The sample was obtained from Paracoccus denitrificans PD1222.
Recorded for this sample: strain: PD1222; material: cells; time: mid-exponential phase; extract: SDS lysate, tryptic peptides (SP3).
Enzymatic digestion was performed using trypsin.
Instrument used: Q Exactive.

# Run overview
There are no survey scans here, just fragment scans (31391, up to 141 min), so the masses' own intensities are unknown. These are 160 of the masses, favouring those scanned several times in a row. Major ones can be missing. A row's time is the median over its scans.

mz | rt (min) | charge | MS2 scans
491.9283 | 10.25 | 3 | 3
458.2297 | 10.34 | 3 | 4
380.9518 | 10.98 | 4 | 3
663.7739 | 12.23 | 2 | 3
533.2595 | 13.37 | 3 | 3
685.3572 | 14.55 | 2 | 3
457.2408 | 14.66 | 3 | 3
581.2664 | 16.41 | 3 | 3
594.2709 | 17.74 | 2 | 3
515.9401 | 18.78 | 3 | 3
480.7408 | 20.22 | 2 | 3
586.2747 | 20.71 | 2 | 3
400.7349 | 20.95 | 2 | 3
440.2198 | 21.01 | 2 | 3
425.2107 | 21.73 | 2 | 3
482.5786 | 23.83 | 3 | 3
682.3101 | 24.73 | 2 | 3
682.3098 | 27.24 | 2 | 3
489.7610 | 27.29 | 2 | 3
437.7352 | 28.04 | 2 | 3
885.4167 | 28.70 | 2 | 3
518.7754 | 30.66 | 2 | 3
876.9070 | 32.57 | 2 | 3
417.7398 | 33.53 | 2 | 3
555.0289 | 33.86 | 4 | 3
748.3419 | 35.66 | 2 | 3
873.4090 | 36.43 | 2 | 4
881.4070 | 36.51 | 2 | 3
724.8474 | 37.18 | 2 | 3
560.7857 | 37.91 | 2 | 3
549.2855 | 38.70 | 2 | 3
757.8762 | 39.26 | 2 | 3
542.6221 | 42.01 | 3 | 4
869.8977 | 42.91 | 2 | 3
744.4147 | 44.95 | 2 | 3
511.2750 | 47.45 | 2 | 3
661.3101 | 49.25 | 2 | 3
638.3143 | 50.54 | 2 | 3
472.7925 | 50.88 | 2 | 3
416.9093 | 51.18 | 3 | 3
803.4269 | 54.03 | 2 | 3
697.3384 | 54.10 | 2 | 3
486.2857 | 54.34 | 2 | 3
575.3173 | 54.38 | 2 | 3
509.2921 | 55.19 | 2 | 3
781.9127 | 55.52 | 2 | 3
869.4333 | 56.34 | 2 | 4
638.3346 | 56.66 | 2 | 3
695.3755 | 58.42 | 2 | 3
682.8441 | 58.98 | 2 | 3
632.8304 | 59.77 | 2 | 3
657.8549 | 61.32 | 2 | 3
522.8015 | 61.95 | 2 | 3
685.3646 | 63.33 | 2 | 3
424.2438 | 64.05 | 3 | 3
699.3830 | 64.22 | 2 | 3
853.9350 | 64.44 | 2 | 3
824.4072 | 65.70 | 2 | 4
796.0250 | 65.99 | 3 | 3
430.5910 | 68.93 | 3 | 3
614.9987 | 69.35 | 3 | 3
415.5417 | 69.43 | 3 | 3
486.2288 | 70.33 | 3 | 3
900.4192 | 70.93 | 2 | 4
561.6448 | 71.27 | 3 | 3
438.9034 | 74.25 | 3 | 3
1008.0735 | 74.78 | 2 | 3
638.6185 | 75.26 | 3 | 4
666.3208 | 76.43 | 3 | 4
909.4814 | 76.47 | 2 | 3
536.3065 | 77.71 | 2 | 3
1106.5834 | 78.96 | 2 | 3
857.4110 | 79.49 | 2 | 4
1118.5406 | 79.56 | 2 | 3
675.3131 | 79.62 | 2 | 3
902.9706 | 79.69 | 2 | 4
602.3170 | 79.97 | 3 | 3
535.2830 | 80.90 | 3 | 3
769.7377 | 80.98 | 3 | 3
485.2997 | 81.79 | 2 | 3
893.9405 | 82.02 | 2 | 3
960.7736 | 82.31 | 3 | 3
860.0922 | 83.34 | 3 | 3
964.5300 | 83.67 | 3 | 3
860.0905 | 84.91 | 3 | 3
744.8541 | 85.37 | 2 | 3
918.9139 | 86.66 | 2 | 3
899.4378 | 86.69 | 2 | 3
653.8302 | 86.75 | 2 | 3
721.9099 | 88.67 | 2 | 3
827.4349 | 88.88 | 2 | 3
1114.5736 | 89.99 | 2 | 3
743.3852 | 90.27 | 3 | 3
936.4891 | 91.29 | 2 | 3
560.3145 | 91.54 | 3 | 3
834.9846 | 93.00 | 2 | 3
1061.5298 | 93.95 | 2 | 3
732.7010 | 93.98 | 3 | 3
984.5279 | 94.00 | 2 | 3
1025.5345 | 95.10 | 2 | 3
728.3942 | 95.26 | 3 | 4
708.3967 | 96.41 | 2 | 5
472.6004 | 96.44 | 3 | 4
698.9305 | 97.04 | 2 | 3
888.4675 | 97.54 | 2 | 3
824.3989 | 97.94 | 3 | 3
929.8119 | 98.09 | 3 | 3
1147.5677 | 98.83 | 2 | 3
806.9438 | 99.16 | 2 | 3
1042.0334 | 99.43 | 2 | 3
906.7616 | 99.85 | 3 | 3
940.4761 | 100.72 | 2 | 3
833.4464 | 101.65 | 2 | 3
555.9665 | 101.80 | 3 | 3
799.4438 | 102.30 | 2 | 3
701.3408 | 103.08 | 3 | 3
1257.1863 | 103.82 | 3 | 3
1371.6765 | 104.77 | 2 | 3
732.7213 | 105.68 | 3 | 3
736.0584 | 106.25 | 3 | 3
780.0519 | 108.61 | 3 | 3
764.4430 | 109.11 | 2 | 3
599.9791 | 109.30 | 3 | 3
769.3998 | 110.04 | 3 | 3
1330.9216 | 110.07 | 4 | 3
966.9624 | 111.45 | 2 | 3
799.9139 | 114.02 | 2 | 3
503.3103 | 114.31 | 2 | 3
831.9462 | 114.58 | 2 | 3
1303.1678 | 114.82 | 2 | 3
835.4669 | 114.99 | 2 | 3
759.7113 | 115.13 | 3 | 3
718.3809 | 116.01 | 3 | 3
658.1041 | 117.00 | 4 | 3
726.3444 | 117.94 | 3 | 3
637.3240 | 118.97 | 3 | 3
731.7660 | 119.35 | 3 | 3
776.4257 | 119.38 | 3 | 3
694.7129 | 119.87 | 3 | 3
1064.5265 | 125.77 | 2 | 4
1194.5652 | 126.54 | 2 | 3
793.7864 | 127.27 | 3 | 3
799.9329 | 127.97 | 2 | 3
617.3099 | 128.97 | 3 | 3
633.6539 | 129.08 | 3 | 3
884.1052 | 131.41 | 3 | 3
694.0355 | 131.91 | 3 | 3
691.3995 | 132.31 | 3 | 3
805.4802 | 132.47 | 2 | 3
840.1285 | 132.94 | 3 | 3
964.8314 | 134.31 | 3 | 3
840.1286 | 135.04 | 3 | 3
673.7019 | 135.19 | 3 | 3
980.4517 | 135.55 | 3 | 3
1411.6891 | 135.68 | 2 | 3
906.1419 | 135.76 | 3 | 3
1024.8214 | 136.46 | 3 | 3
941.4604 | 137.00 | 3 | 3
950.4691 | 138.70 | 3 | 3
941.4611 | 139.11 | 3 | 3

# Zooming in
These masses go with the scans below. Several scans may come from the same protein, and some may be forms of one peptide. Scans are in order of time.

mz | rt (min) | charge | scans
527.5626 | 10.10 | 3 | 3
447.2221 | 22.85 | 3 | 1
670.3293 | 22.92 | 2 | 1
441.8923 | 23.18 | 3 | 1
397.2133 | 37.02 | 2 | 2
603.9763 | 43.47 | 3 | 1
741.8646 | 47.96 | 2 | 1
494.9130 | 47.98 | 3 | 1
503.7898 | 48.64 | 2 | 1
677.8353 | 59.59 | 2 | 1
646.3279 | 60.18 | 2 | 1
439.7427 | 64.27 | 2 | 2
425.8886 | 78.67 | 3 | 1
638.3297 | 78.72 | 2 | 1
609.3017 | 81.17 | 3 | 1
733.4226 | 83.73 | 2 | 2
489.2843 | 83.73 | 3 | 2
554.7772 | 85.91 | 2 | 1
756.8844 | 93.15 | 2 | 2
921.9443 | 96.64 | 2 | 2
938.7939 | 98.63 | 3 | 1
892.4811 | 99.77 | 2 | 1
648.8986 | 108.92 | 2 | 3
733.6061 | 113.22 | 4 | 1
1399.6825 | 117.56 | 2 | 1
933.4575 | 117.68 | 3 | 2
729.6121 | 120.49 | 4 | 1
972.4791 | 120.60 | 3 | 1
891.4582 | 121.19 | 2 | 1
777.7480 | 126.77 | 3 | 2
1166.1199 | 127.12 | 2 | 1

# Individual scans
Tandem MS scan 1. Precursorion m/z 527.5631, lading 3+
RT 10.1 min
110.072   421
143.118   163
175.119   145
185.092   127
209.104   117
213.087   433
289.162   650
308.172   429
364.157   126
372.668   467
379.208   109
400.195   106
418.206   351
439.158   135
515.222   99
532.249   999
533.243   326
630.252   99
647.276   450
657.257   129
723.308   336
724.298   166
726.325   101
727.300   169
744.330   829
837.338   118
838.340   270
Explained peaks:
y1 +R	175.119
y3 +GG	289.162
y4 +E	418.206
y5 +N	532.249
y6 +D	647.276
y7 +P	744.330
y7(2+)	372.668
b3 +GIH	308.172
b4 +A	379.208
b7 +DDN	723.308
y4-H2O	400.195
y5-NH3	515.222
y6-NH3	630.252
y7-H2O	726.325
y7-NH3	727.300
y7-NH3(2+)	364.157
a2	143.118
internal PD-CO	185.092
internal HA	209.104
internal PD	213.087
internal HADD	439.158
imm. H	110.072
Best match: GIHADDNNPDNEGGR
Reliability: 99%

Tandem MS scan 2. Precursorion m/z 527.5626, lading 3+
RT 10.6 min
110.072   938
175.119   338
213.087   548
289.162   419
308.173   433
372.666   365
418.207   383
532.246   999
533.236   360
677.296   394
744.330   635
Same precursor as scan 1. Recurring here: scan 1's b3, y1, y3, y4, y5, y7 and y7(2+).
Explained peaks:
y1 +R	175.119
y3 +GG	289.162
y4 +E	418.207
y5 +N	532.246
y7 +PD	744.330
y7(2+)	372.666
b3 +GIH	308.173
internal PD	213.087
imm. H	110.072
Best match: GIHADDNNPDNEGGR
Reliability: 90%

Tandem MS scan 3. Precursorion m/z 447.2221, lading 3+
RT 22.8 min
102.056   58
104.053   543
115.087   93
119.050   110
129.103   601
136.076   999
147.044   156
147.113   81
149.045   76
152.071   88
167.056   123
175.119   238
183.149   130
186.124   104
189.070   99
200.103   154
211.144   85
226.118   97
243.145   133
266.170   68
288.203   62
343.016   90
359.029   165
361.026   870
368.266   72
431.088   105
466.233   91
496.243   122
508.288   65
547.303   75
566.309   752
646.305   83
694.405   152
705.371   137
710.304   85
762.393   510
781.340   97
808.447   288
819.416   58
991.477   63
Explained peaks:
y1 +K	147.113
y4 +TM(ox)A	466.233
y6 +DE	710.304
y7 +A	781.340
y9 +PL	991.477
y9(2+)	496.243
y1-H2O	129.103
y6-CH4SO	646.305
imm. E	102.056
imm. M	104.053
imm. Y	136.076
Best match: YGKPLADETM(ox)AK
Reliability: 90%

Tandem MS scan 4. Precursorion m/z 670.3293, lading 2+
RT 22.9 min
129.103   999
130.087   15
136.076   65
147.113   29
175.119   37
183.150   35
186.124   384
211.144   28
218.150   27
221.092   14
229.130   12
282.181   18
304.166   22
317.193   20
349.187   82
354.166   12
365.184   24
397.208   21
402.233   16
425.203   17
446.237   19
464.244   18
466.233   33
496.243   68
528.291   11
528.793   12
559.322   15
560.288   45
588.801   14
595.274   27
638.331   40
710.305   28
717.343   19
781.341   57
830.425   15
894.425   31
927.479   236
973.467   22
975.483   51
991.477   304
Same neutral mass as scan 3, in a different charge state and at about the same time. Shared peaks include that scan's y1, y4, y6, y7, y9 and y9(2+).
Explained peaks:
y1 +K	147.113
y2 +A	218.150
y3 +M(ox)	365.184
y4 +T	466.233
y5 +E	595.274
y6 +D	710.305
y7 +A	781.341
y8 +L	894.425
y9 +P	991.477
y9(2+)	496.243
y10(2+) +K	560.288
y11(2+) +G	588.801
b2 +YG	221.092
b3 +K	349.187
b4 +P	446.237
b5 +L	559.322
b9	975.483
y1-H2O	129.103
y1-NH3	130.087
y4-CH4SO	402.233
y7-CH4SO	717.343
y8-CH4SO	830.425
y9-CH4SO	927.479
y9-H2O	973.467
y9-CH4SO(2+)	464.244
y10-CH4SO(2+)	528.291
p-CH4SO(2+)	638.331
internal PLA	282.181
internal PLAD	397.208
imm. Y	136.076
y10-CH4SO(2+) M+1	528.793
Best match: YGKPLADETM(ox)AK
Reliability: 99%

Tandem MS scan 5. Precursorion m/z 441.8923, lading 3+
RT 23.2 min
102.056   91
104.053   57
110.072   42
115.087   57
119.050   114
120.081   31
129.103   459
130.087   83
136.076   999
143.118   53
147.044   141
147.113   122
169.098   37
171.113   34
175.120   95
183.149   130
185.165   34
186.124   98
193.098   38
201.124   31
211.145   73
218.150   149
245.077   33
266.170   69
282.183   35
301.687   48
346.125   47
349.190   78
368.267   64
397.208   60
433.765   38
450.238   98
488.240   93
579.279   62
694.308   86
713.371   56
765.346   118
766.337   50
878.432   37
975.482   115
Relative to scan 4, the neutral mass is about 15.99 Da lighter. The peaks in common include that scan's b3, b9, y1 and y2. Moved by the same mass: that scan's y4 to 450.238, y5 to 579.279, y6 to 694.308, y7 to 765.346, y8 to 878.432.
Explained peaks:
y1 +K	147.113
y2 +A	218.150
y4 +TM	450.238
y5 +E	579.279
y6 +D	694.308
y7 +A	765.346
y8 +L	878.432
b3 +YGK	349.190
b9	975.482
b9(2+)	488.240
y1-H2O	129.103
y1-NH3	130.087
y2-NH3	201.124
a2	193.098
internal PL-CO	183.149
internal GK	186.124
internal PL	211.145
internal DE	245.077
internal PLA	282.183
internal DET	346.125
internal PLAD	397.208
imm. E	102.056
imm. M	104.053
imm. Y	136.076
Best match: YGKPLADETMAK
Reliability: 99%

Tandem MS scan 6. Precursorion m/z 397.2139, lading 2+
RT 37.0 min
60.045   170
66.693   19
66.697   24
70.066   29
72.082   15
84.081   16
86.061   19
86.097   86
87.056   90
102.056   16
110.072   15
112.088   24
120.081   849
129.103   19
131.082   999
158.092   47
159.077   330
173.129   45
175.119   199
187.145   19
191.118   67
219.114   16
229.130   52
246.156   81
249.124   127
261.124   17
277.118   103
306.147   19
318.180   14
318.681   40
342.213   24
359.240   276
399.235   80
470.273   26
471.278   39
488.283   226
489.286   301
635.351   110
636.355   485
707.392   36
Explained peaks:
y1 +R	175.119
y2 +A	246.156
y3 +L	359.240
y4 +E	488.283
y5 +F	635.351
y5(2+)	318.180
b2 +SA	159.077
b3 +F	306.147
y1-NH3	158.092
y2-NH3	229.130
y3-NH3	342.213
y4-H2O	470.273
a1	60.045
a2	131.082
internal AF-CO	191.118
internal AF	219.114
internal FE-CO	249.124
internal FE	277.118
imm. L/I	86.097
imm. E	102.056
imm. R-NH3	112.088
imm. F	120.081
Best match: SAFELAR
Reliability: 98%

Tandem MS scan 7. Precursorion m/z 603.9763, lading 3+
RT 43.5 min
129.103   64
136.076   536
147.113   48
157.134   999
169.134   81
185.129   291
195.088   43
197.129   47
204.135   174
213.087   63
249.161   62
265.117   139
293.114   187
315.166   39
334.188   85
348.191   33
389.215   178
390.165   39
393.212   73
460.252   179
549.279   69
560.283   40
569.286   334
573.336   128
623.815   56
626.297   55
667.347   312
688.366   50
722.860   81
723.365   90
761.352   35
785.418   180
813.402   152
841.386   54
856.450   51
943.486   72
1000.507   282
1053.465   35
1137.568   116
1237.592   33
Explained peaks:
y1 +K	147.113
y2 +G	204.135
y4 +GQ	389.215
y5 +A	460.252
y6 +I	573.336
y7 +D	688.366
y8 +P	785.418
y8(2+)	393.212
y9 +A	856.450
y10 +S	943.486
y11 +G	1000.507
y12 +H	1137.568
y12(2+)	569.286
y14(2+) +PV	667.347
y16(2+) +YE	813.402
b2 +AL	185.129
b3 +Y	348.191
b12	1237.592
y1-H2O	129.103
y3-NH3	315.166
y12-H2O(2+)	560.283
y15-H2O(2+)	722.860
a2	157.134
internal PV-CO	169.134
internal HG	195.088
internal PV	197.129
internal PD	213.087
internal YE-CO	265.117
internal YE	293.114
internal PVH	334.188
internal YEP	390.165
internal PVHGSA	549.279
imm. Y	136.076
y15-H2O(2+) M+1	723.365
Best match: ALYEPVHGSAPDIAGQGK
Reliability: 99%

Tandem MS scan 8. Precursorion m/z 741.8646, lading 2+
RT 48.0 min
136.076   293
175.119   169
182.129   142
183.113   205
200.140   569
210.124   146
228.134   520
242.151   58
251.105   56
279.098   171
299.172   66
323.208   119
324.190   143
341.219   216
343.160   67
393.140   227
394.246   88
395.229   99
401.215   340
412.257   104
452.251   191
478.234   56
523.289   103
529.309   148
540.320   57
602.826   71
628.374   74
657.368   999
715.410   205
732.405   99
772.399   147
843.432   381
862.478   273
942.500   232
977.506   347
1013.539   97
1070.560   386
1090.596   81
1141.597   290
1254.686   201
Explained peaks:
y1 +R	175.119
y3 +PE	401.215
y4 +K	529.309
y5 +V	628.374
y6 +S	715.410
y7 +F	862.478
y8 +D	977.506
y9 +L	1090.596
y10(2+) +N	602.826
b2 +YD	279.098
b3 +N	393.140
a2	251.105
internal DNL	343.160
imm. Y	136.076
Best match: YDNLDFSVKPER
Reliability: 99%
Probably co-isolated: QVLAGAVADPATAAAR/2 at m/z 741.41, with b2 228.134, b3 341.219, b4 412.257, y7 657.368, y8 772.399, y9 843.432, y10 942.500, y11 1013.539, y12 1070.560, y13 1141.597, y14 1254.686

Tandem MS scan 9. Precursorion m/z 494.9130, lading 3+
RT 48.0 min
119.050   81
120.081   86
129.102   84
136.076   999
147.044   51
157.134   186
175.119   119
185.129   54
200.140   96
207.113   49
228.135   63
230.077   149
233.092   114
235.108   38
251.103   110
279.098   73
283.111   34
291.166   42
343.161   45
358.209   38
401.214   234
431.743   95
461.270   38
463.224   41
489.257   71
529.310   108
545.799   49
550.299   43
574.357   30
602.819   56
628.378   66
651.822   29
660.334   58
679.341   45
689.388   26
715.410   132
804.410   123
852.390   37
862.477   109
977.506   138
Same neutral mass as scan 8, at another charge and at about the same time. The peaks in common include scan 8's y1, y3, y4, y5, y6, y7, y8 and y10(2+).
Explained peaks:
y1 +R	175.119
y3 +PE	401.214
y4 +K	529.310
y5 +V	628.378
y6 +S	715.410
y6(2+)	358.209
y7 +F	862.477
y7(2+)	431.743
y8 +D	977.506
y8(2+)	489.257
y9(2+) +L	545.799
y10(2+) +N	602.819
y11(2+) +D	660.334
b2 +YD	279.098
y11-NH3(2+)	651.822
a2	251.103
internal NL-CO	200.140
internal FS-CO	207.113
internal NL	228.135
internal DN	230.077
internal FS	235.108
internal DNL	343.161
imm. F	120.081
imm. Y	136.076
Best match: YDNLDFSVKPER
Reliability: 99%

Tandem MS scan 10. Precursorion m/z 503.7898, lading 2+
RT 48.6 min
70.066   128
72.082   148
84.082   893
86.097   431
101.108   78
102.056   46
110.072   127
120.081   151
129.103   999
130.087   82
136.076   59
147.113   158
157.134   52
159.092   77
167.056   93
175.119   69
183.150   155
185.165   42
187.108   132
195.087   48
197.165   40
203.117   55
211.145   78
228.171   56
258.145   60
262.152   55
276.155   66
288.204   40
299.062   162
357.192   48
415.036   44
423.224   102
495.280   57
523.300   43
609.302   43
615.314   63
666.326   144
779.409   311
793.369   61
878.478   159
Explained peaks:
y1 +K	147.113
y2 +E	276.155
y3 +F	423.224
y4 +W	609.302
y5 +G	666.326
y6 +I	779.409
y7 +V	878.478
b2 +KV	228.171
y1-H2O	129.103
y1-NH3	130.087
y2-H2O	258.145
b2-NH3	211.145
a1	101.108
p-NH3(2+)	495.280
internal IGW	357.192
imm. V	72.082
imm. K-NH3	84.082
imm. L/I	86.097
imm. E	102.056
imm. F	120.081
imm. W	159.092
Best match: KVIGWFEK
Reliability: 99%

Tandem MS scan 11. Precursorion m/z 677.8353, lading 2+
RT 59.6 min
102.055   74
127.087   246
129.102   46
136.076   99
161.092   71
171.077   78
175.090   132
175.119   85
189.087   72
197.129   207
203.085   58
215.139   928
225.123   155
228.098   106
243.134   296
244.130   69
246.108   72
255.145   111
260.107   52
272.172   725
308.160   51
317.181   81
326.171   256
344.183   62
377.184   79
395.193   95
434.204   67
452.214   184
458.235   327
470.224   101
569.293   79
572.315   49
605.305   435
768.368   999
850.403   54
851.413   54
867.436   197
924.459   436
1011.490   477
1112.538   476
Explained peaks:
y1 +R	175.119
y2 +P	272.172
y4 +GE	458.235
y5 +F	605.305
y6 +Y	768.368
y7 +V	867.436
y8 +G	924.459
y9 +S	1011.490
y10 +T	1112.538
b2 +EL	243.134
b3 +T	344.183
y2-NH3	255.145
y7-NH3	850.403
b2-H2O	225.123
b3-H2O	326.171
b5-H2O	470.224
b6-H2O	569.293
a1	102.055
a2	215.139
internal TS-CO	161.092
internal TS-H2O	171.077
internal TS	189.087
internal TSG-H2O	228.098
internal SGV	244.130
internal TSG	246.108
imm. Y	136.076
y7-NH3 M+1	851.413
Best match: ELTSGVYFGEPR
Reliability: 99%

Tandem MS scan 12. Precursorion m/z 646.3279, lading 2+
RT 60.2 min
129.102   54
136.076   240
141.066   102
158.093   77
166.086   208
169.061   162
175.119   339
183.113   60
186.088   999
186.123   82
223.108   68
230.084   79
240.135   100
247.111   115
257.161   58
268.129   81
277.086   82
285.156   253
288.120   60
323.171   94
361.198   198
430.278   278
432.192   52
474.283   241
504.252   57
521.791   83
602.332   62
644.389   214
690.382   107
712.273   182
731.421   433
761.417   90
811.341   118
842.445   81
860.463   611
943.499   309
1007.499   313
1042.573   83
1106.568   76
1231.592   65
Explained peaks:
y1 +R	175.119
y2 +W	361.198
y3 +L	474.283
y5 +GI	644.389
y6 +S	731.421
y7 +E	860.463
y8 +M(ox)	1007.499
y8(2+)	504.252
y9 +V	1106.568
b2 +AN	186.088
b3 +V	285.156
b4 +M(ox)	432.192
y7-H2O	842.445
y8-CH4SO	943.499
y9-CH4SO	1042.573
b2-NH3	169.061
b3-NH3	268.129
a2	158.093
a3	257.161
internal VM(ox)	247.111
internal M(ox)E	277.086
Best match: ANVM(ox)ESGILWR
Reliability: 99%
Probably co-isolated: NHDDMVVISYAGSSQLAK/3 at m/z 645.65, with y7 690.382, b6 712.273, y8 761.417, b7 811.341

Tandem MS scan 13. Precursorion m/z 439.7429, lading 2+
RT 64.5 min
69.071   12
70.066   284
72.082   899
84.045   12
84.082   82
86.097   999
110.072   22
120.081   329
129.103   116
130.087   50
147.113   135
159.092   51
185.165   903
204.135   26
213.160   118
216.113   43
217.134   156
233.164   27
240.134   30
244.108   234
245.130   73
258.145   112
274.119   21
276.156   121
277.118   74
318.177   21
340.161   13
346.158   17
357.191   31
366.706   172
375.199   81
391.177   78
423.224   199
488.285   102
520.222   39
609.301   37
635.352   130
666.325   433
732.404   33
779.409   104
Compared with scan 10, this peptide measures about 128.09 Da lighter. The peaks in common include scan 10's y1, y2, y3, y4, y5 and y6.
Explained peaks:
y1 +K	147.113
y2 +E	276.156
y3 +F	423.224
y4 +W	609.301
y5 +G	666.325
y6 +I	779.409
b2 +VI	213.160
y1-H2O	129.103
y1-NH3	130.087
y2-H2O	258.145
a2	185.165
internal GW-CO	216.113
internal GW	244.108
internal FE	277.118
internal IGW	357.191
internal GWF	391.177
internal GWFE	520.222
imm. V	72.082
imm. E-H2O	84.045
imm. K-NH3	84.082
imm. L/I	86.097
imm. F	120.081
imm. W	159.092
Best match: VIGWFEK
Reliability: 99%

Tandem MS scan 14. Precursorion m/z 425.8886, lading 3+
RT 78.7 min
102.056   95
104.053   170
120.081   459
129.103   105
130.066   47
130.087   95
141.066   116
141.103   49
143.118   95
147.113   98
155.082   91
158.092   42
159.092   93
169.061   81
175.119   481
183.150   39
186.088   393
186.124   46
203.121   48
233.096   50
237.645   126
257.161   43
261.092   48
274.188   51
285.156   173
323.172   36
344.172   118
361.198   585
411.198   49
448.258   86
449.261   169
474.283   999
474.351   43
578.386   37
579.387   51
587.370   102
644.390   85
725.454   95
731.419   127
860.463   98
Relative to scan 12, this peptide measures about 16.00 Da lighter. Shared peaks include that scan's b2, b3, y1, y2, y3, y5, y6 and y7.
Explained peaks:
y1 +R	175.119
y2 +W	361.198
y3 +L	474.283
y3(2+)	237.645
y4 +I	587.370
y5 +G	644.390
y6 +S	731.419
y7 +E	860.463
b2 +AN	186.088
b3 +V	285.156
y2-NH3	344.172
b2-NH3	169.061
a2	158.092
a3	257.161
internal ME-CO	233.096
internal ME	261.092
imm. E	102.056
imm. M	104.053
imm. W	159.092
Best match: ANVMESGILWR
Reliability: 99%

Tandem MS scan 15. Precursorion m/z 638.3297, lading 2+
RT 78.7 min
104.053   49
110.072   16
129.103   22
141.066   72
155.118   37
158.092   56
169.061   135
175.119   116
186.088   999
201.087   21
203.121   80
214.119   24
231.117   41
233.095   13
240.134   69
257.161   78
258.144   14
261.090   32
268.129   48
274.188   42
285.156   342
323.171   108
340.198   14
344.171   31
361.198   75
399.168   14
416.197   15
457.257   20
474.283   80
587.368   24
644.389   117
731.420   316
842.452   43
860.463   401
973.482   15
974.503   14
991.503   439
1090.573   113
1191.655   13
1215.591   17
The same neutral mass as scan 14, at another charge and at about the same time. Shared peaks include that scan's b3, y1, y2, y3, y4, y5, y6 and y7.
Explained peaks:
y1 +R	175.119
y2 +W	361.198
y3 +L	474.283
y4 +I	587.368
y5 +G	644.389
y6 +S	731.420
y7 +E	860.463
y8 +M	991.503
y9 +V	1090.573
b2 +AN	186.088
b3 +V	285.156
b4 +M	416.197
y2-NH3	344.171
y3-NH3	457.257
y7-H2O	842.452
b2-NH3	169.061
b3-NH3	268.129
b4-NH3	399.168
a2	158.092
a3	257.161
internal VM-CO	203.121
internal NV	214.119
internal VM	231.117
internal ME-CO	233.095
internal SGI-H2O	240.134
internal SGI	258.144
internal ME	261.090
imm. M	104.053
Best match: ANVMESGILWR
Reliability: 99%

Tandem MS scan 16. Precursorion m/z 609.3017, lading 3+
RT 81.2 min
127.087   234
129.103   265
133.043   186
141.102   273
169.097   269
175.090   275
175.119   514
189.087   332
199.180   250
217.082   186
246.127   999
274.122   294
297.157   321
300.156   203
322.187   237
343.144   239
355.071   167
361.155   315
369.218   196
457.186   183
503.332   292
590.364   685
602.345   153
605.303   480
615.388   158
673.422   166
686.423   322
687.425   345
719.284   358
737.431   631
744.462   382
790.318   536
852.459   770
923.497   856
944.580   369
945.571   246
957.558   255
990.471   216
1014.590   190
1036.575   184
Explained peaks:
y1 +R	175.119
y4 +SLK	503.332
y5 +S	590.364
y6 +F	737.431
y6(2+)	369.218
y7 +D	852.459
y8 +A	923.497
y9 +L	1036.575
b2 +PA	169.097
b3 +Q	297.157
b4 +C(cam)	457.186
b6 +FD	719.284
b7 +A	790.318
a2	141.102
internal DAL	300.156
imm. C(cam)	133.043
Best match: PAQC(cam)FDALADFSSLKR
Reliability: 99%

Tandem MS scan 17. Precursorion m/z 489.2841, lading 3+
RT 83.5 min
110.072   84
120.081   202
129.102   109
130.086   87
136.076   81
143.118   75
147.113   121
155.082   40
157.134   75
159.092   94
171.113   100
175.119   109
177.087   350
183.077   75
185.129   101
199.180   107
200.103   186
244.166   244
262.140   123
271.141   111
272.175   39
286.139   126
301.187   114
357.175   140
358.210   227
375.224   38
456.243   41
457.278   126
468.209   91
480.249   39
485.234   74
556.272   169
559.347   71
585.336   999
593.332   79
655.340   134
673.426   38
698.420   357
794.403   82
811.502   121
Explained peaks:
y1 +K	147.113
y2 +P	244.166
y3 +G	301.187
y4 +G	358.210
y5 +V	457.278
y7 +GA	585.336
y8 +L	698.420
y9 +L	811.502
b2 +AQ	200.103
b3 +A	271.141
b5 +VD	485.234
b6 +A	556.272
b7 +V	655.340
y1-H2O	129.102
y1-NH3	130.086
b2-NH3	183.077
b5-NH3	468.209
internal AV-CO	143.118
internal GP	155.082
internal AV	171.113
internal AVD	286.139
internal AVDA	357.175
Best match: AQAVDAVLLGAVGGPK
Reliability: 99%

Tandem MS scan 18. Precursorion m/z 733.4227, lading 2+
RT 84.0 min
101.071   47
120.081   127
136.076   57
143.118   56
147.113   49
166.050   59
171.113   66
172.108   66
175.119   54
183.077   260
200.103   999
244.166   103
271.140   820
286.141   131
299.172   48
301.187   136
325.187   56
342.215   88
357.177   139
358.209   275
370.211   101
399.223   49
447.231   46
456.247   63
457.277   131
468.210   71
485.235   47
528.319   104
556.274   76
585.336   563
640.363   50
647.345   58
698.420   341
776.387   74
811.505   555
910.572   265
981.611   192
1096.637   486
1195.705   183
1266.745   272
The same neutral mass as scan 17, in a different charge state. Shared peaks include that scan's y1, y2, y3, y4, y5, y7, y8 and y9.
Explained peaks:
y1 +K	147.113
y2 +P	244.166
y3 +G	301.187
y4 +G	358.209
y5 +V	457.277
y6 +A	528.319
y7 +G	585.336
y8 +L	698.420
y9 +L	811.505
y10 +V	910.572
y11 +A	981.611
y12 +D	1096.637
y13 +V	1195.705
y14 +A	1266.745
b2 +AQ	200.103
b3 +A	271.140
b4 +V	370.211
b5 +D	485.235
b6 +A	556.274
b2-NH3	183.077
b5-NH3	468.210
a2	172.108
a4	342.215
internal AV-CO	143.118
internal AV	171.113
internal AVD	286.141
internal QAV	299.172
internal AVDA	357.177
internal DAVL	399.223
imm. Q	101.071
Best match: AQAVDAVLLGAVGGPK
Reliability: 99%

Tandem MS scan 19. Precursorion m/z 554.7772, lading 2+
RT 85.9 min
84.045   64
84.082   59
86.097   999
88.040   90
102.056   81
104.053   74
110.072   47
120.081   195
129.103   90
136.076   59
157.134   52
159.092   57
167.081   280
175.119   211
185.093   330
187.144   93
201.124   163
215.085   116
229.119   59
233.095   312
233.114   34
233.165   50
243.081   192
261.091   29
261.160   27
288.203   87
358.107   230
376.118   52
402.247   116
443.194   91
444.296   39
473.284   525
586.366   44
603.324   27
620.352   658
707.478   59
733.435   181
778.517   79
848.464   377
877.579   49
Explained peaks:
y1 +R	175.119
y2 +L	288.203
y3 +N	402.247
y4 +A	473.284
y5 +F	620.352
y6 +L	733.435
y7 +D	848.464
b2 +EM	261.091
b3 +D	376.118
y5-NH3	603.324
b2-H2O	243.081
b3-H2O	358.107
a1	102.056
a2	233.095
internal DL-CO	201.124
internal DL	229.119
internal LF-CO	233.165
internal LF	261.160
imm. E-H2O	84.045
imm. L/I	86.097
imm. D	88.040
imm. M	104.053
imm. F	120.081
Best match: EMDLFANLR
Reliability: 99%

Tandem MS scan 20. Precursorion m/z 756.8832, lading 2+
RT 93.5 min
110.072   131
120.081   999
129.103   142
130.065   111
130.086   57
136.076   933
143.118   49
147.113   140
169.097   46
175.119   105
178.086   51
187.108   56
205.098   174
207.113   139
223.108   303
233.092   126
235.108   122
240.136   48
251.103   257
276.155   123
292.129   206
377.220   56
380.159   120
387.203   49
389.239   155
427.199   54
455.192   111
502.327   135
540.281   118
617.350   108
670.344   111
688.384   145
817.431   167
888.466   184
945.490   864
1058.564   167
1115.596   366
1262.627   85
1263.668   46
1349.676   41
Explained peaks:
y1 +K	147.113
y2 +E	276.155
y3 +L	389.239
y4 +L	502.327
y5 +D	617.350
y6 +A	688.384
y7 +E	817.431
y8 +A	888.466
y9 +G	945.490
y10 +L	1058.564
y11 +G	1115.596
b2 +YS	251.103
b4 +FG	455.192
y1-H2O	129.103
y1-NH3	130.086
b2-H2O	233.092
b3-H2O	380.159
a2	223.108
a4	427.199
internal FG	205.098
internal SF-CO	207.113
internal SF	235.108
internal SFG	292.129
imm. F	120.081
imm. Y	136.076
Best match: YSFGLGAEADLLEK
Reliability: 99%

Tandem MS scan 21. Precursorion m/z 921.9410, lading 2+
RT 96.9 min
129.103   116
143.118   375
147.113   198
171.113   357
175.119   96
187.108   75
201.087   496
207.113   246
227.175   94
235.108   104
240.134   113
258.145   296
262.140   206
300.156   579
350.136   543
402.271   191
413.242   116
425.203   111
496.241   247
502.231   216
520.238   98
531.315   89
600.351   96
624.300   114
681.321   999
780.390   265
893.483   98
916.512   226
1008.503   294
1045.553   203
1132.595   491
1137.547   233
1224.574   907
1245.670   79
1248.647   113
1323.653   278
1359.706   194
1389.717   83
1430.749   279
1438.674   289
Explained peaks:
y1 +K	147.113
y2 +D	262.140
y3 +Y	425.203
y4 +A	496.241
y6 +GA	624.300
y7 +G	681.321
y8 +V	780.390
y10 +DL	1008.503
y11 +E	1137.547
y12 +S	1224.574
y13 +V	1323.653
y14 +D	1438.674
b2 +GL	171.113
b3 +S	258.145
b5 +FD	520.238
y1-H2O	129.103
b3-H2O	240.134
b5-H2O	502.231
a2	143.118
internal VS	187.108
internal SF-CO	207.113
internal SF	235.108
internal SFD	350.136
Best match: GLSFDVSEDLVGGAAYDK
Reliability: 99%

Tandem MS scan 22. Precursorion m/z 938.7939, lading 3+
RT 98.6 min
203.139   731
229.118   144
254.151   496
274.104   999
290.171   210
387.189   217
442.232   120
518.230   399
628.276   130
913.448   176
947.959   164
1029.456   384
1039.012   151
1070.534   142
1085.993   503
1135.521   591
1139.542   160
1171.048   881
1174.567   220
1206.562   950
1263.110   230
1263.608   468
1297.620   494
Explained peaks:
y2 +AL	203.139
y3 +S	290.171
b3 +TGD	274.104
b4 +L	387.189
b5 +M	518.230
b21(2+)	1029.456
b22(2+) +I	1085.993
b23(2+) +V	1135.521
b24(2+) +A	1171.048
b25(2+) +A	1206.562
b26(2+) +L	1263.110
b7-H2O	628.276
b27-H2O(2+)	1297.620
internal DL	229.118
b26(2+) M+1	1263.608
Best match: TGDLMGAEGGKPVSTAEM(ox)GDHIVAALSAL
Reliability: 85%
Lower-ranked matches: none of these, 15%

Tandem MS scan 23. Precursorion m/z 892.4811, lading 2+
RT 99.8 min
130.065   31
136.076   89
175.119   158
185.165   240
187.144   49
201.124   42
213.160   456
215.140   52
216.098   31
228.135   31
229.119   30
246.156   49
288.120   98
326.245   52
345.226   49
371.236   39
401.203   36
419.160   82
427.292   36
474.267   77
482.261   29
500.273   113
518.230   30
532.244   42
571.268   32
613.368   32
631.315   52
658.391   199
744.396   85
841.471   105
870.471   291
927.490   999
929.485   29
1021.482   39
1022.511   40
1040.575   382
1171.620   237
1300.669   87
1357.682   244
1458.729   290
Explained peaks:
y1 +R	175.119
y2 +A	246.156
y3 +V	345.226
y4 +E	474.267
y6 +AL	658.391
y8 +PD	870.471
y9 +G	927.490
y10 +L	1040.575
y11 +M	1171.620
y12 +E	1300.669
y13 +G	1357.682
y14 +T	1458.729
b2 +VL	213.160
b3 +I	326.245
b4 +T	427.292
b7 +GEM	744.396
a2	185.165
internal IT-CO	187.144
internal EV-CO	201.124
internal IT	215.140
internal EV	229.119
internal TGE	288.120
internal ITGE	401.203
internal TGEM	419.160
Best match: VLITGEMLGPDALEVAR
Reliability: 99%

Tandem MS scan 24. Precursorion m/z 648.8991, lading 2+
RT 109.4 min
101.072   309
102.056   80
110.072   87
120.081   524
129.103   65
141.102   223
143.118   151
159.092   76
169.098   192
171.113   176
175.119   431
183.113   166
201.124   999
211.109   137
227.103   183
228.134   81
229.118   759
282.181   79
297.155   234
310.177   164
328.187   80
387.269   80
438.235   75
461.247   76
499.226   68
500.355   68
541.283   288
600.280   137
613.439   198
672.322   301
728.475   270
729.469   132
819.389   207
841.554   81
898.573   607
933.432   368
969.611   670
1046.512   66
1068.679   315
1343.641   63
Explained peaks:
y1 +R	175.119
y3 +IV	387.269
y4 +L	500.355
y5 +I	613.439
y7 +LD	841.554
y8 +G	898.573
y9 +A	969.611
y10 +V	1068.679
b2 +EV	229.118
b3 +V	328.187
b2-H2O	211.109
b3-H2O	310.177
b5-H2O	438.235
a1	102.056
a2	201.124
internal VA-CO	143.118
internal VA	171.113
internal VAG	228.134
Best match: EVVAGLDILIVR
Reliability: 99%

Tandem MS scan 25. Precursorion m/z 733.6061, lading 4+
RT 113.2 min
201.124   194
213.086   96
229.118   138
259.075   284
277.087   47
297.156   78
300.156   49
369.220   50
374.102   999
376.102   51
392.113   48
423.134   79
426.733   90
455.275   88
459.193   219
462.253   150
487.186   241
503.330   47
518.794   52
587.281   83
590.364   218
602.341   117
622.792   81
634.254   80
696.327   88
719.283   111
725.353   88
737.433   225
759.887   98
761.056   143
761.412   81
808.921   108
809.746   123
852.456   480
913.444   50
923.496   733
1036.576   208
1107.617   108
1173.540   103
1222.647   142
Relative to scan 16, the neutral mass is about 1105.51 Da heavier. The peaks in common include scan 16's y4, y5, y6, y6(2+), y7, y8 and y9.
Explained peaks:
y4	503.330
y5 +S	590.364
y6 +F	737.433
y6(2+)	369.220
y7 +D	852.456
y7(2+)	426.733
y8 +A	923.496
y8(2+)	462.253
y9 +L	1036.576
y9(2+)	518.794
y10 +A	1107.617
y11 +D	1222.647
y16(2+)	913.444
y21(3+)	809.746
b2 +EM(ox)	277.087
b3 +D	392.113
b2-CH4SO	213.086
b2-H2O	259.075
b3-H2O	374.102
b4-H2O	487.186
b5-H2O	634.254
internal SL	201.124
internal DL	229.118
internal PAQ	297.156
internal DAL	300.156
internal C(cam)FD	423.134
internal ANLR	455.275
internal PAQC(cam)FD	719.283
Best match: EM(ox)DLFANLRPAQC(cam)FDALADFSSLKR
Reliability: 99%

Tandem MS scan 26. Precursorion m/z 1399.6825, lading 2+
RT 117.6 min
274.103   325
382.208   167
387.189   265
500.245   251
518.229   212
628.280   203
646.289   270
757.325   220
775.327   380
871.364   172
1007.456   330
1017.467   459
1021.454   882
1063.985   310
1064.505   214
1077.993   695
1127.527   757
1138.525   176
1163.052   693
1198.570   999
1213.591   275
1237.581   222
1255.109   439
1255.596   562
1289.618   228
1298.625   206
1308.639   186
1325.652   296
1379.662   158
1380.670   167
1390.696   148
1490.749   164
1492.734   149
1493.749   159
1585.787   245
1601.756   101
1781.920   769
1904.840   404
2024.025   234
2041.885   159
Compared with scan 22, this peptide measures about 16.01 Da lighter. The peaks in common include scan 22's b3, b4 and b5. Shifted by that mass, divided by the ion's charge: scan 22's b21(2+) to 1021.454, b22(2+) to 1077.993, b23(2+) to 1127.527, b24(2+) to 1163.052, b25(2+) to 1198.570.
Explained peaks:
y16	1585.787
y18 +PV	1781.920
y21 +GGK	2024.025
b3 +TGD	274.103
b4 +L	387.189
b5 +M	518.229
b7 +GA	646.289
b8 +E	775.327
b11 +GGK	1017.467
b13 +PV	1213.591
b17	1601.756
b20 +MGD	1904.840
b21 +H	2041.885
b21(2+)	1021.454
b22(2+) +I	1077.993
b23(2+) +V	1127.527
b24(2+) +A	1163.052
b25(2+) +A	1198.570
b26(2+) +L	1255.109
b27(2+) +S	1298.625
b7-H2O	628.280
b8-H2O	757.325
b10-H2O	871.364
b27-H2O(2+)	1289.618
p-H2O(2+)	1390.696
Best match: TGDLMGAEGGKPVSTAEMGDHIVAALSAL
Reliability: 99%

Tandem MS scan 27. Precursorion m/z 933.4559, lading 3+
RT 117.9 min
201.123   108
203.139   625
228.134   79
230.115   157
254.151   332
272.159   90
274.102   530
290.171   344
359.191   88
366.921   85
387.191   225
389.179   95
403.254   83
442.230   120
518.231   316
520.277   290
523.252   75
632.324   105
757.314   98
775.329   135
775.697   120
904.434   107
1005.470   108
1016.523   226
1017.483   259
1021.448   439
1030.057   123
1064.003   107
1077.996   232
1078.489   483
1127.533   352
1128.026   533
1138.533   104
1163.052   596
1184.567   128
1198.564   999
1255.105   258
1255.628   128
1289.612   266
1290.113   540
The same neutral mass as scan 26, in a different charge state and at about the same time. The peaks in common include that scan's b8, b11, b21(2+), b22(2+), b23(2+), b24(2+), b25(2+) and b26(2+).
Explained peaks:
y2 +AL	203.139
y3 +S	290.171
y4 +L	403.254
b3 +TGD	274.102
b4 +L	387.191
b5 +M	518.231
b8 +GAE	775.329
b11 +GGK	1017.483
b21(2+)	1021.448
b22(2+) +I	1077.996
b23(2+) +V	1127.533
b24(2+) +A	1163.052
b25(2+) +A	1198.564
b26(2+) +L	1255.105
y3-H2O	272.159
b8-H2O	757.314
b27-H2O(2+)	1289.612
b27-NH3(2+)	1290.113
a4	359.191
internal LS	201.123
b22(2+) M+1	1078.489
b23(2+) M+1	1128.026
Best match: TGDLMGAEGGKPVSTAEMGDHIVAALSAL
Reliability: 90%

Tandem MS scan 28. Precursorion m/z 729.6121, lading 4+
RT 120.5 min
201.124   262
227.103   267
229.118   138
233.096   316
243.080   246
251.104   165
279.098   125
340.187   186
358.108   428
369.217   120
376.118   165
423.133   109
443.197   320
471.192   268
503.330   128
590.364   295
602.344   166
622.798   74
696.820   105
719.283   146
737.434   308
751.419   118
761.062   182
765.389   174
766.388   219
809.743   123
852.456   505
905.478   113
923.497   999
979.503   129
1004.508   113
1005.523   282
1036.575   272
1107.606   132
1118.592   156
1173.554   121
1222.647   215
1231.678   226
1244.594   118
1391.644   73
Compared with scan 25, the neutral mass is about 15.98 Da lighter. Recurring here: that scan's y6, y6(2+), y7, y8, y9, y10, y11 and y21(3+).
Explained peaks:
y4	503.330
y5 +S	590.364
y6 +F	737.434
y6(2+)	369.217
y7 +D	852.456
y8 +A	923.497
y9 +L	1036.575
y10 +A	1107.606
y11 +D	1222.647
y13(2+) +C(cam)F	765.389
y21(3+)	809.743
b3 +EMD	376.118
y8-H2O	905.478
b2-H2O	243.080
b3-H2O	358.108
b4-H2O	471.192
a2	233.096
internal SL	201.124
internal DL	229.118
internal C(cam)FD	423.133
internal PAQC(cam)FD	719.283
Best match: EMDLFANLRPAQC(cam)FDALADFSSLKR
Reliability: 90%

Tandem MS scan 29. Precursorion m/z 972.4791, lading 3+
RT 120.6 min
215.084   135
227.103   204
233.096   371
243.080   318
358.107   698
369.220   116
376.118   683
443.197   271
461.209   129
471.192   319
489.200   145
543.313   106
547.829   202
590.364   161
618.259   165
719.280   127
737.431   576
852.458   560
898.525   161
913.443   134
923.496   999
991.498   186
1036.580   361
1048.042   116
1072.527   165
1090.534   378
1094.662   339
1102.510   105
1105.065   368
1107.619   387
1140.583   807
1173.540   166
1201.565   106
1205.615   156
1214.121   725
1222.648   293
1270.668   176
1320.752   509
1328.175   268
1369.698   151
Same neutral mass as scan 28, in a different charge state and at about the same time. The peaks in common include scan 28's y5, y6, y6(2+), y7, y8, y9, y10 and y11.
Explained peaks:
y5	590.364
y6 +F	737.431
y6(2+)	369.220
y7 +D	852.458
y8 +A	923.496
y9 +L	1036.580
y10 +A	1107.619
y11 +D	1222.648
y16(2+)	913.443
y17(2+) +R	991.498
y18(2+) +L	1048.042
y19(2+) +N	1105.065
y20(2+) +A	1140.583
y21(2+) +F	1214.121
y22(2+) +L	1270.668
y23(2+) +D	1328.175
b3 +EMD	376.118
b4 +L	489.200
b9	1090.534
y11-NH3	1205.615
b2-H2O	243.080
b3-H2O	358.107
b4-H2O	471.192
b5-H2O	618.259
b9-H2O	1072.527
a2	233.096
a4	461.209
internal PAQC(cam)FD	719.280
Best match: EMDLFANLRPAQC(cam)FDALADFSSLKR
Reliability: 99%

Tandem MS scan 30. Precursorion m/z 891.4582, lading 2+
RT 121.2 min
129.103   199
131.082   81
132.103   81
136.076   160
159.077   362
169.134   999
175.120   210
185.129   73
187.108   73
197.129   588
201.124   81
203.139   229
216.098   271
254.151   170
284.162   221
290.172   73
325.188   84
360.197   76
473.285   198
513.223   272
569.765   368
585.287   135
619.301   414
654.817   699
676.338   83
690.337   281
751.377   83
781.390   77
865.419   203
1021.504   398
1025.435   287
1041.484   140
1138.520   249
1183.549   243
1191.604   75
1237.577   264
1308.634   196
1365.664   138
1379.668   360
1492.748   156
Relative to scan 27, the neutral mass is about 1016.44 Da lighter. Recurring here: scan 27's y2 and y3. Moved by the same mass, divided by the ion's charge: that scan's b21(2+) to 513.223 (b10(2+) here), b22(2+) to 569.765 (b11(2+) here), b23(2+) to 619.301 (b12(2+) here), b24(2+) to 654.817 (b13(2+) here), b25(2+) to 690.337 (b14(2+) here).
Explained peaks:
y1 +L	132.103
y2 +A	203.139
y3 +S	290.172
b2 +PV	197.129
b3 +S	284.162
b6 +TAE	585.287
b10	1025.435
b10(2+)	513.223
b11 +I	1138.520
b11(2+)	569.765
b12 +V	1237.577
b12(2+)	619.301
b13 +A	1308.634
b13(2+)	654.817
b14 +A	1379.668
b14(2+)	690.337
b15 +L	1492.748
y2-H2O	185.129
b16-H2O(2+)	781.390
a2	169.134
internal SA-CO	131.082
internal SA	159.077
internal VS	187.108
internal LS	201.124
Best match: PVSTAEMGDHIVAALSAL
Reliability: 99%

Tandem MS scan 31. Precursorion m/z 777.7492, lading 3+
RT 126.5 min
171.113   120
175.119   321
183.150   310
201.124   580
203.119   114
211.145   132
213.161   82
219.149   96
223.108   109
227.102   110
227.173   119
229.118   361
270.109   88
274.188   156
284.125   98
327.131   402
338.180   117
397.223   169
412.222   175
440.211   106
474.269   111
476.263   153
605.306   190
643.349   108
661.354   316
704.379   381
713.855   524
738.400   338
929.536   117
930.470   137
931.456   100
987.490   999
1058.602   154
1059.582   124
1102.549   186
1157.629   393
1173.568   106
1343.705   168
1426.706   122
Explained peaks:
y1 +R	175.119
y2 +V	274.188
y4 +AE	474.269
y5 +M	605.306
y6 +V	704.379
y8 +PE	930.470
y9 +G	987.490
y14	1426.706
y14(2+)	713.855
b6-H2O	661.354
internal PGD	270.109
internal GPE	284.125
internal PGDG	327.131
internal PGDGI	440.211
Best match: TTYSLLILPGDGIGPEVMAEVR
Reliability: 90%

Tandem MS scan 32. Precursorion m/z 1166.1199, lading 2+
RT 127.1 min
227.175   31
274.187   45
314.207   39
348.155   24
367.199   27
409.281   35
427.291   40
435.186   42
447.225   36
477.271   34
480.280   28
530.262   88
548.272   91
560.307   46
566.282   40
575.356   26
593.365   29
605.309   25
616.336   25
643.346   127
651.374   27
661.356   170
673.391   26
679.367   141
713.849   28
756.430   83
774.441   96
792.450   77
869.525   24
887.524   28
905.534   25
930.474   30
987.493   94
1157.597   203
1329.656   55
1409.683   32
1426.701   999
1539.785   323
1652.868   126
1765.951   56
Same neutral mass as scan 31, in a different charge state. The peaks in common include scan 31's y2, y5, y8, y9, y14 and y14(2+).
Explained peaks:
y2 +VR	274.187
y5 +MAE	605.309
y8 +PEV	930.474
y9 +G	987.493
y11 +GI	1157.597
y13 +GD	1329.656
y14 +P	1426.701
y14(2+)	713.849
y15 +L	1539.785
y16 +I	1652.868
y17 +L	1765.951
b5	566.282
b6 +L	679.367
b7 +I	792.450
b8 +L	905.534
y14-NH3	1409.683
b3-H2O	348.155
b4-H2O	435.186
b5-H2O	548.272
b6-H2O	661.356
b7-H2O	774.441
b8-H2O	887.524
a6	651.374
internal LL	227.175
internal SLL	314.207
internal SLLI	427.291
internal YSLL	477.271
Best match: TTYSLLILPGDGIGPEVMAEVR
Reliability: 90%

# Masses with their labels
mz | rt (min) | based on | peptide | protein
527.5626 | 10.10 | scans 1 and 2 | GIHADDNNPDNEGGR | leuB
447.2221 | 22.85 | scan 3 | YGKPLADETM(ox)AK | leuB
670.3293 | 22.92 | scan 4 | YGKPLADETM(ox)AK | leuB
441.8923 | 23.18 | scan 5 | YGKPLADETMAK | leuB
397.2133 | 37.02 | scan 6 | SAFELAR | leuB
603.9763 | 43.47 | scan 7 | ALYEPVHGSAPDIAGQGK | leuB
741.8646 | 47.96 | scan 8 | YDNLDFSVKPER | leuB
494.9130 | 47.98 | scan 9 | YDNLDFSVKPER | leuB
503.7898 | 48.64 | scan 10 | KVIGWFEK | leuB
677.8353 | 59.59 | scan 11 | ELTSGVYFGEPR | leuB
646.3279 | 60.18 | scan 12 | ANVM(ox)ESGILWR | leuB
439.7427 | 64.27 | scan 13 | VIGWFEK | leuB
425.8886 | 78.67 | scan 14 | ANVMESGILWR | leuB
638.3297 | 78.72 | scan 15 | ANVMESGILWR | leuB
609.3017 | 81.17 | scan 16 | PAQC(cam)FDALADFSSLKR | leuB
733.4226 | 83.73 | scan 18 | AQAVDAVLLGAVGGPK | leuB
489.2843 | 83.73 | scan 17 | AQAVDAVLLGAVGGPK | leuB
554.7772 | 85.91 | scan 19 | EMDLFANLR | leuB
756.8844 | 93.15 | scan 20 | YSFGLGAEADLLEK | leuB
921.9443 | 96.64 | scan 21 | GLSFDVSEDLVGGAAYDK | leuB
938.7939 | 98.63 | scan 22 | TGDLMGAEGGKPVSTAEM(ox)GDHIVAALSAL | leuB
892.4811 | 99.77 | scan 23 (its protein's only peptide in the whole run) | VLITGEMLGPDALEVAR | Periplasmic binding protein (A1B6H2) (rests on one peptide)
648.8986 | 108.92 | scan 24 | EVVAGLDILIVR | leuB
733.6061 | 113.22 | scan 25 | EM(ox)DLFANLRPAQC(cam)FDALADFSSLKR | leuB
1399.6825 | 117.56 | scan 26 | TGDLMGAEGGKPVSTAEMGDHIVAALSAL | leuB
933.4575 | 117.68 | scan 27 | TGDLMGAEGGKPVSTAEMGDHIVAALSAL | leuB
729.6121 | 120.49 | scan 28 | EMDLFANLRPAQC(cam)FDALADFSSLKR | leuB
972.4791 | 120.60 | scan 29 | EMDLFANLRPAQC(cam)FDALADFSSLKR | leuB
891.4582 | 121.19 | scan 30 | PVSTAEMGDHIVAALSAL | leuB
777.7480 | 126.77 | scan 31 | TTYSLLILPGDGIGPEVMAEVR | leuB
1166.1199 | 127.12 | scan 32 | TTYSLLILPGDGIGPEVMAEVR | leuB

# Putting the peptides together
- Scans 1, 2, 3, 4, 5, 6, 7, 8, 9, 10, 11, 12, 13, 14, 15, 16, 17, 18, 19, 20, 21, 22, 24, 25, 26, 27, 28, 29, 30, 31 and 32: 19 peptides of 3-isopropylmalate dehydrogenase (leuB, A1AZ60). These scans cover residues 2-31, 34-91, 99-162, 181-187, 199-209, 287-304, 320-333 and 345-373 of its 373 residues.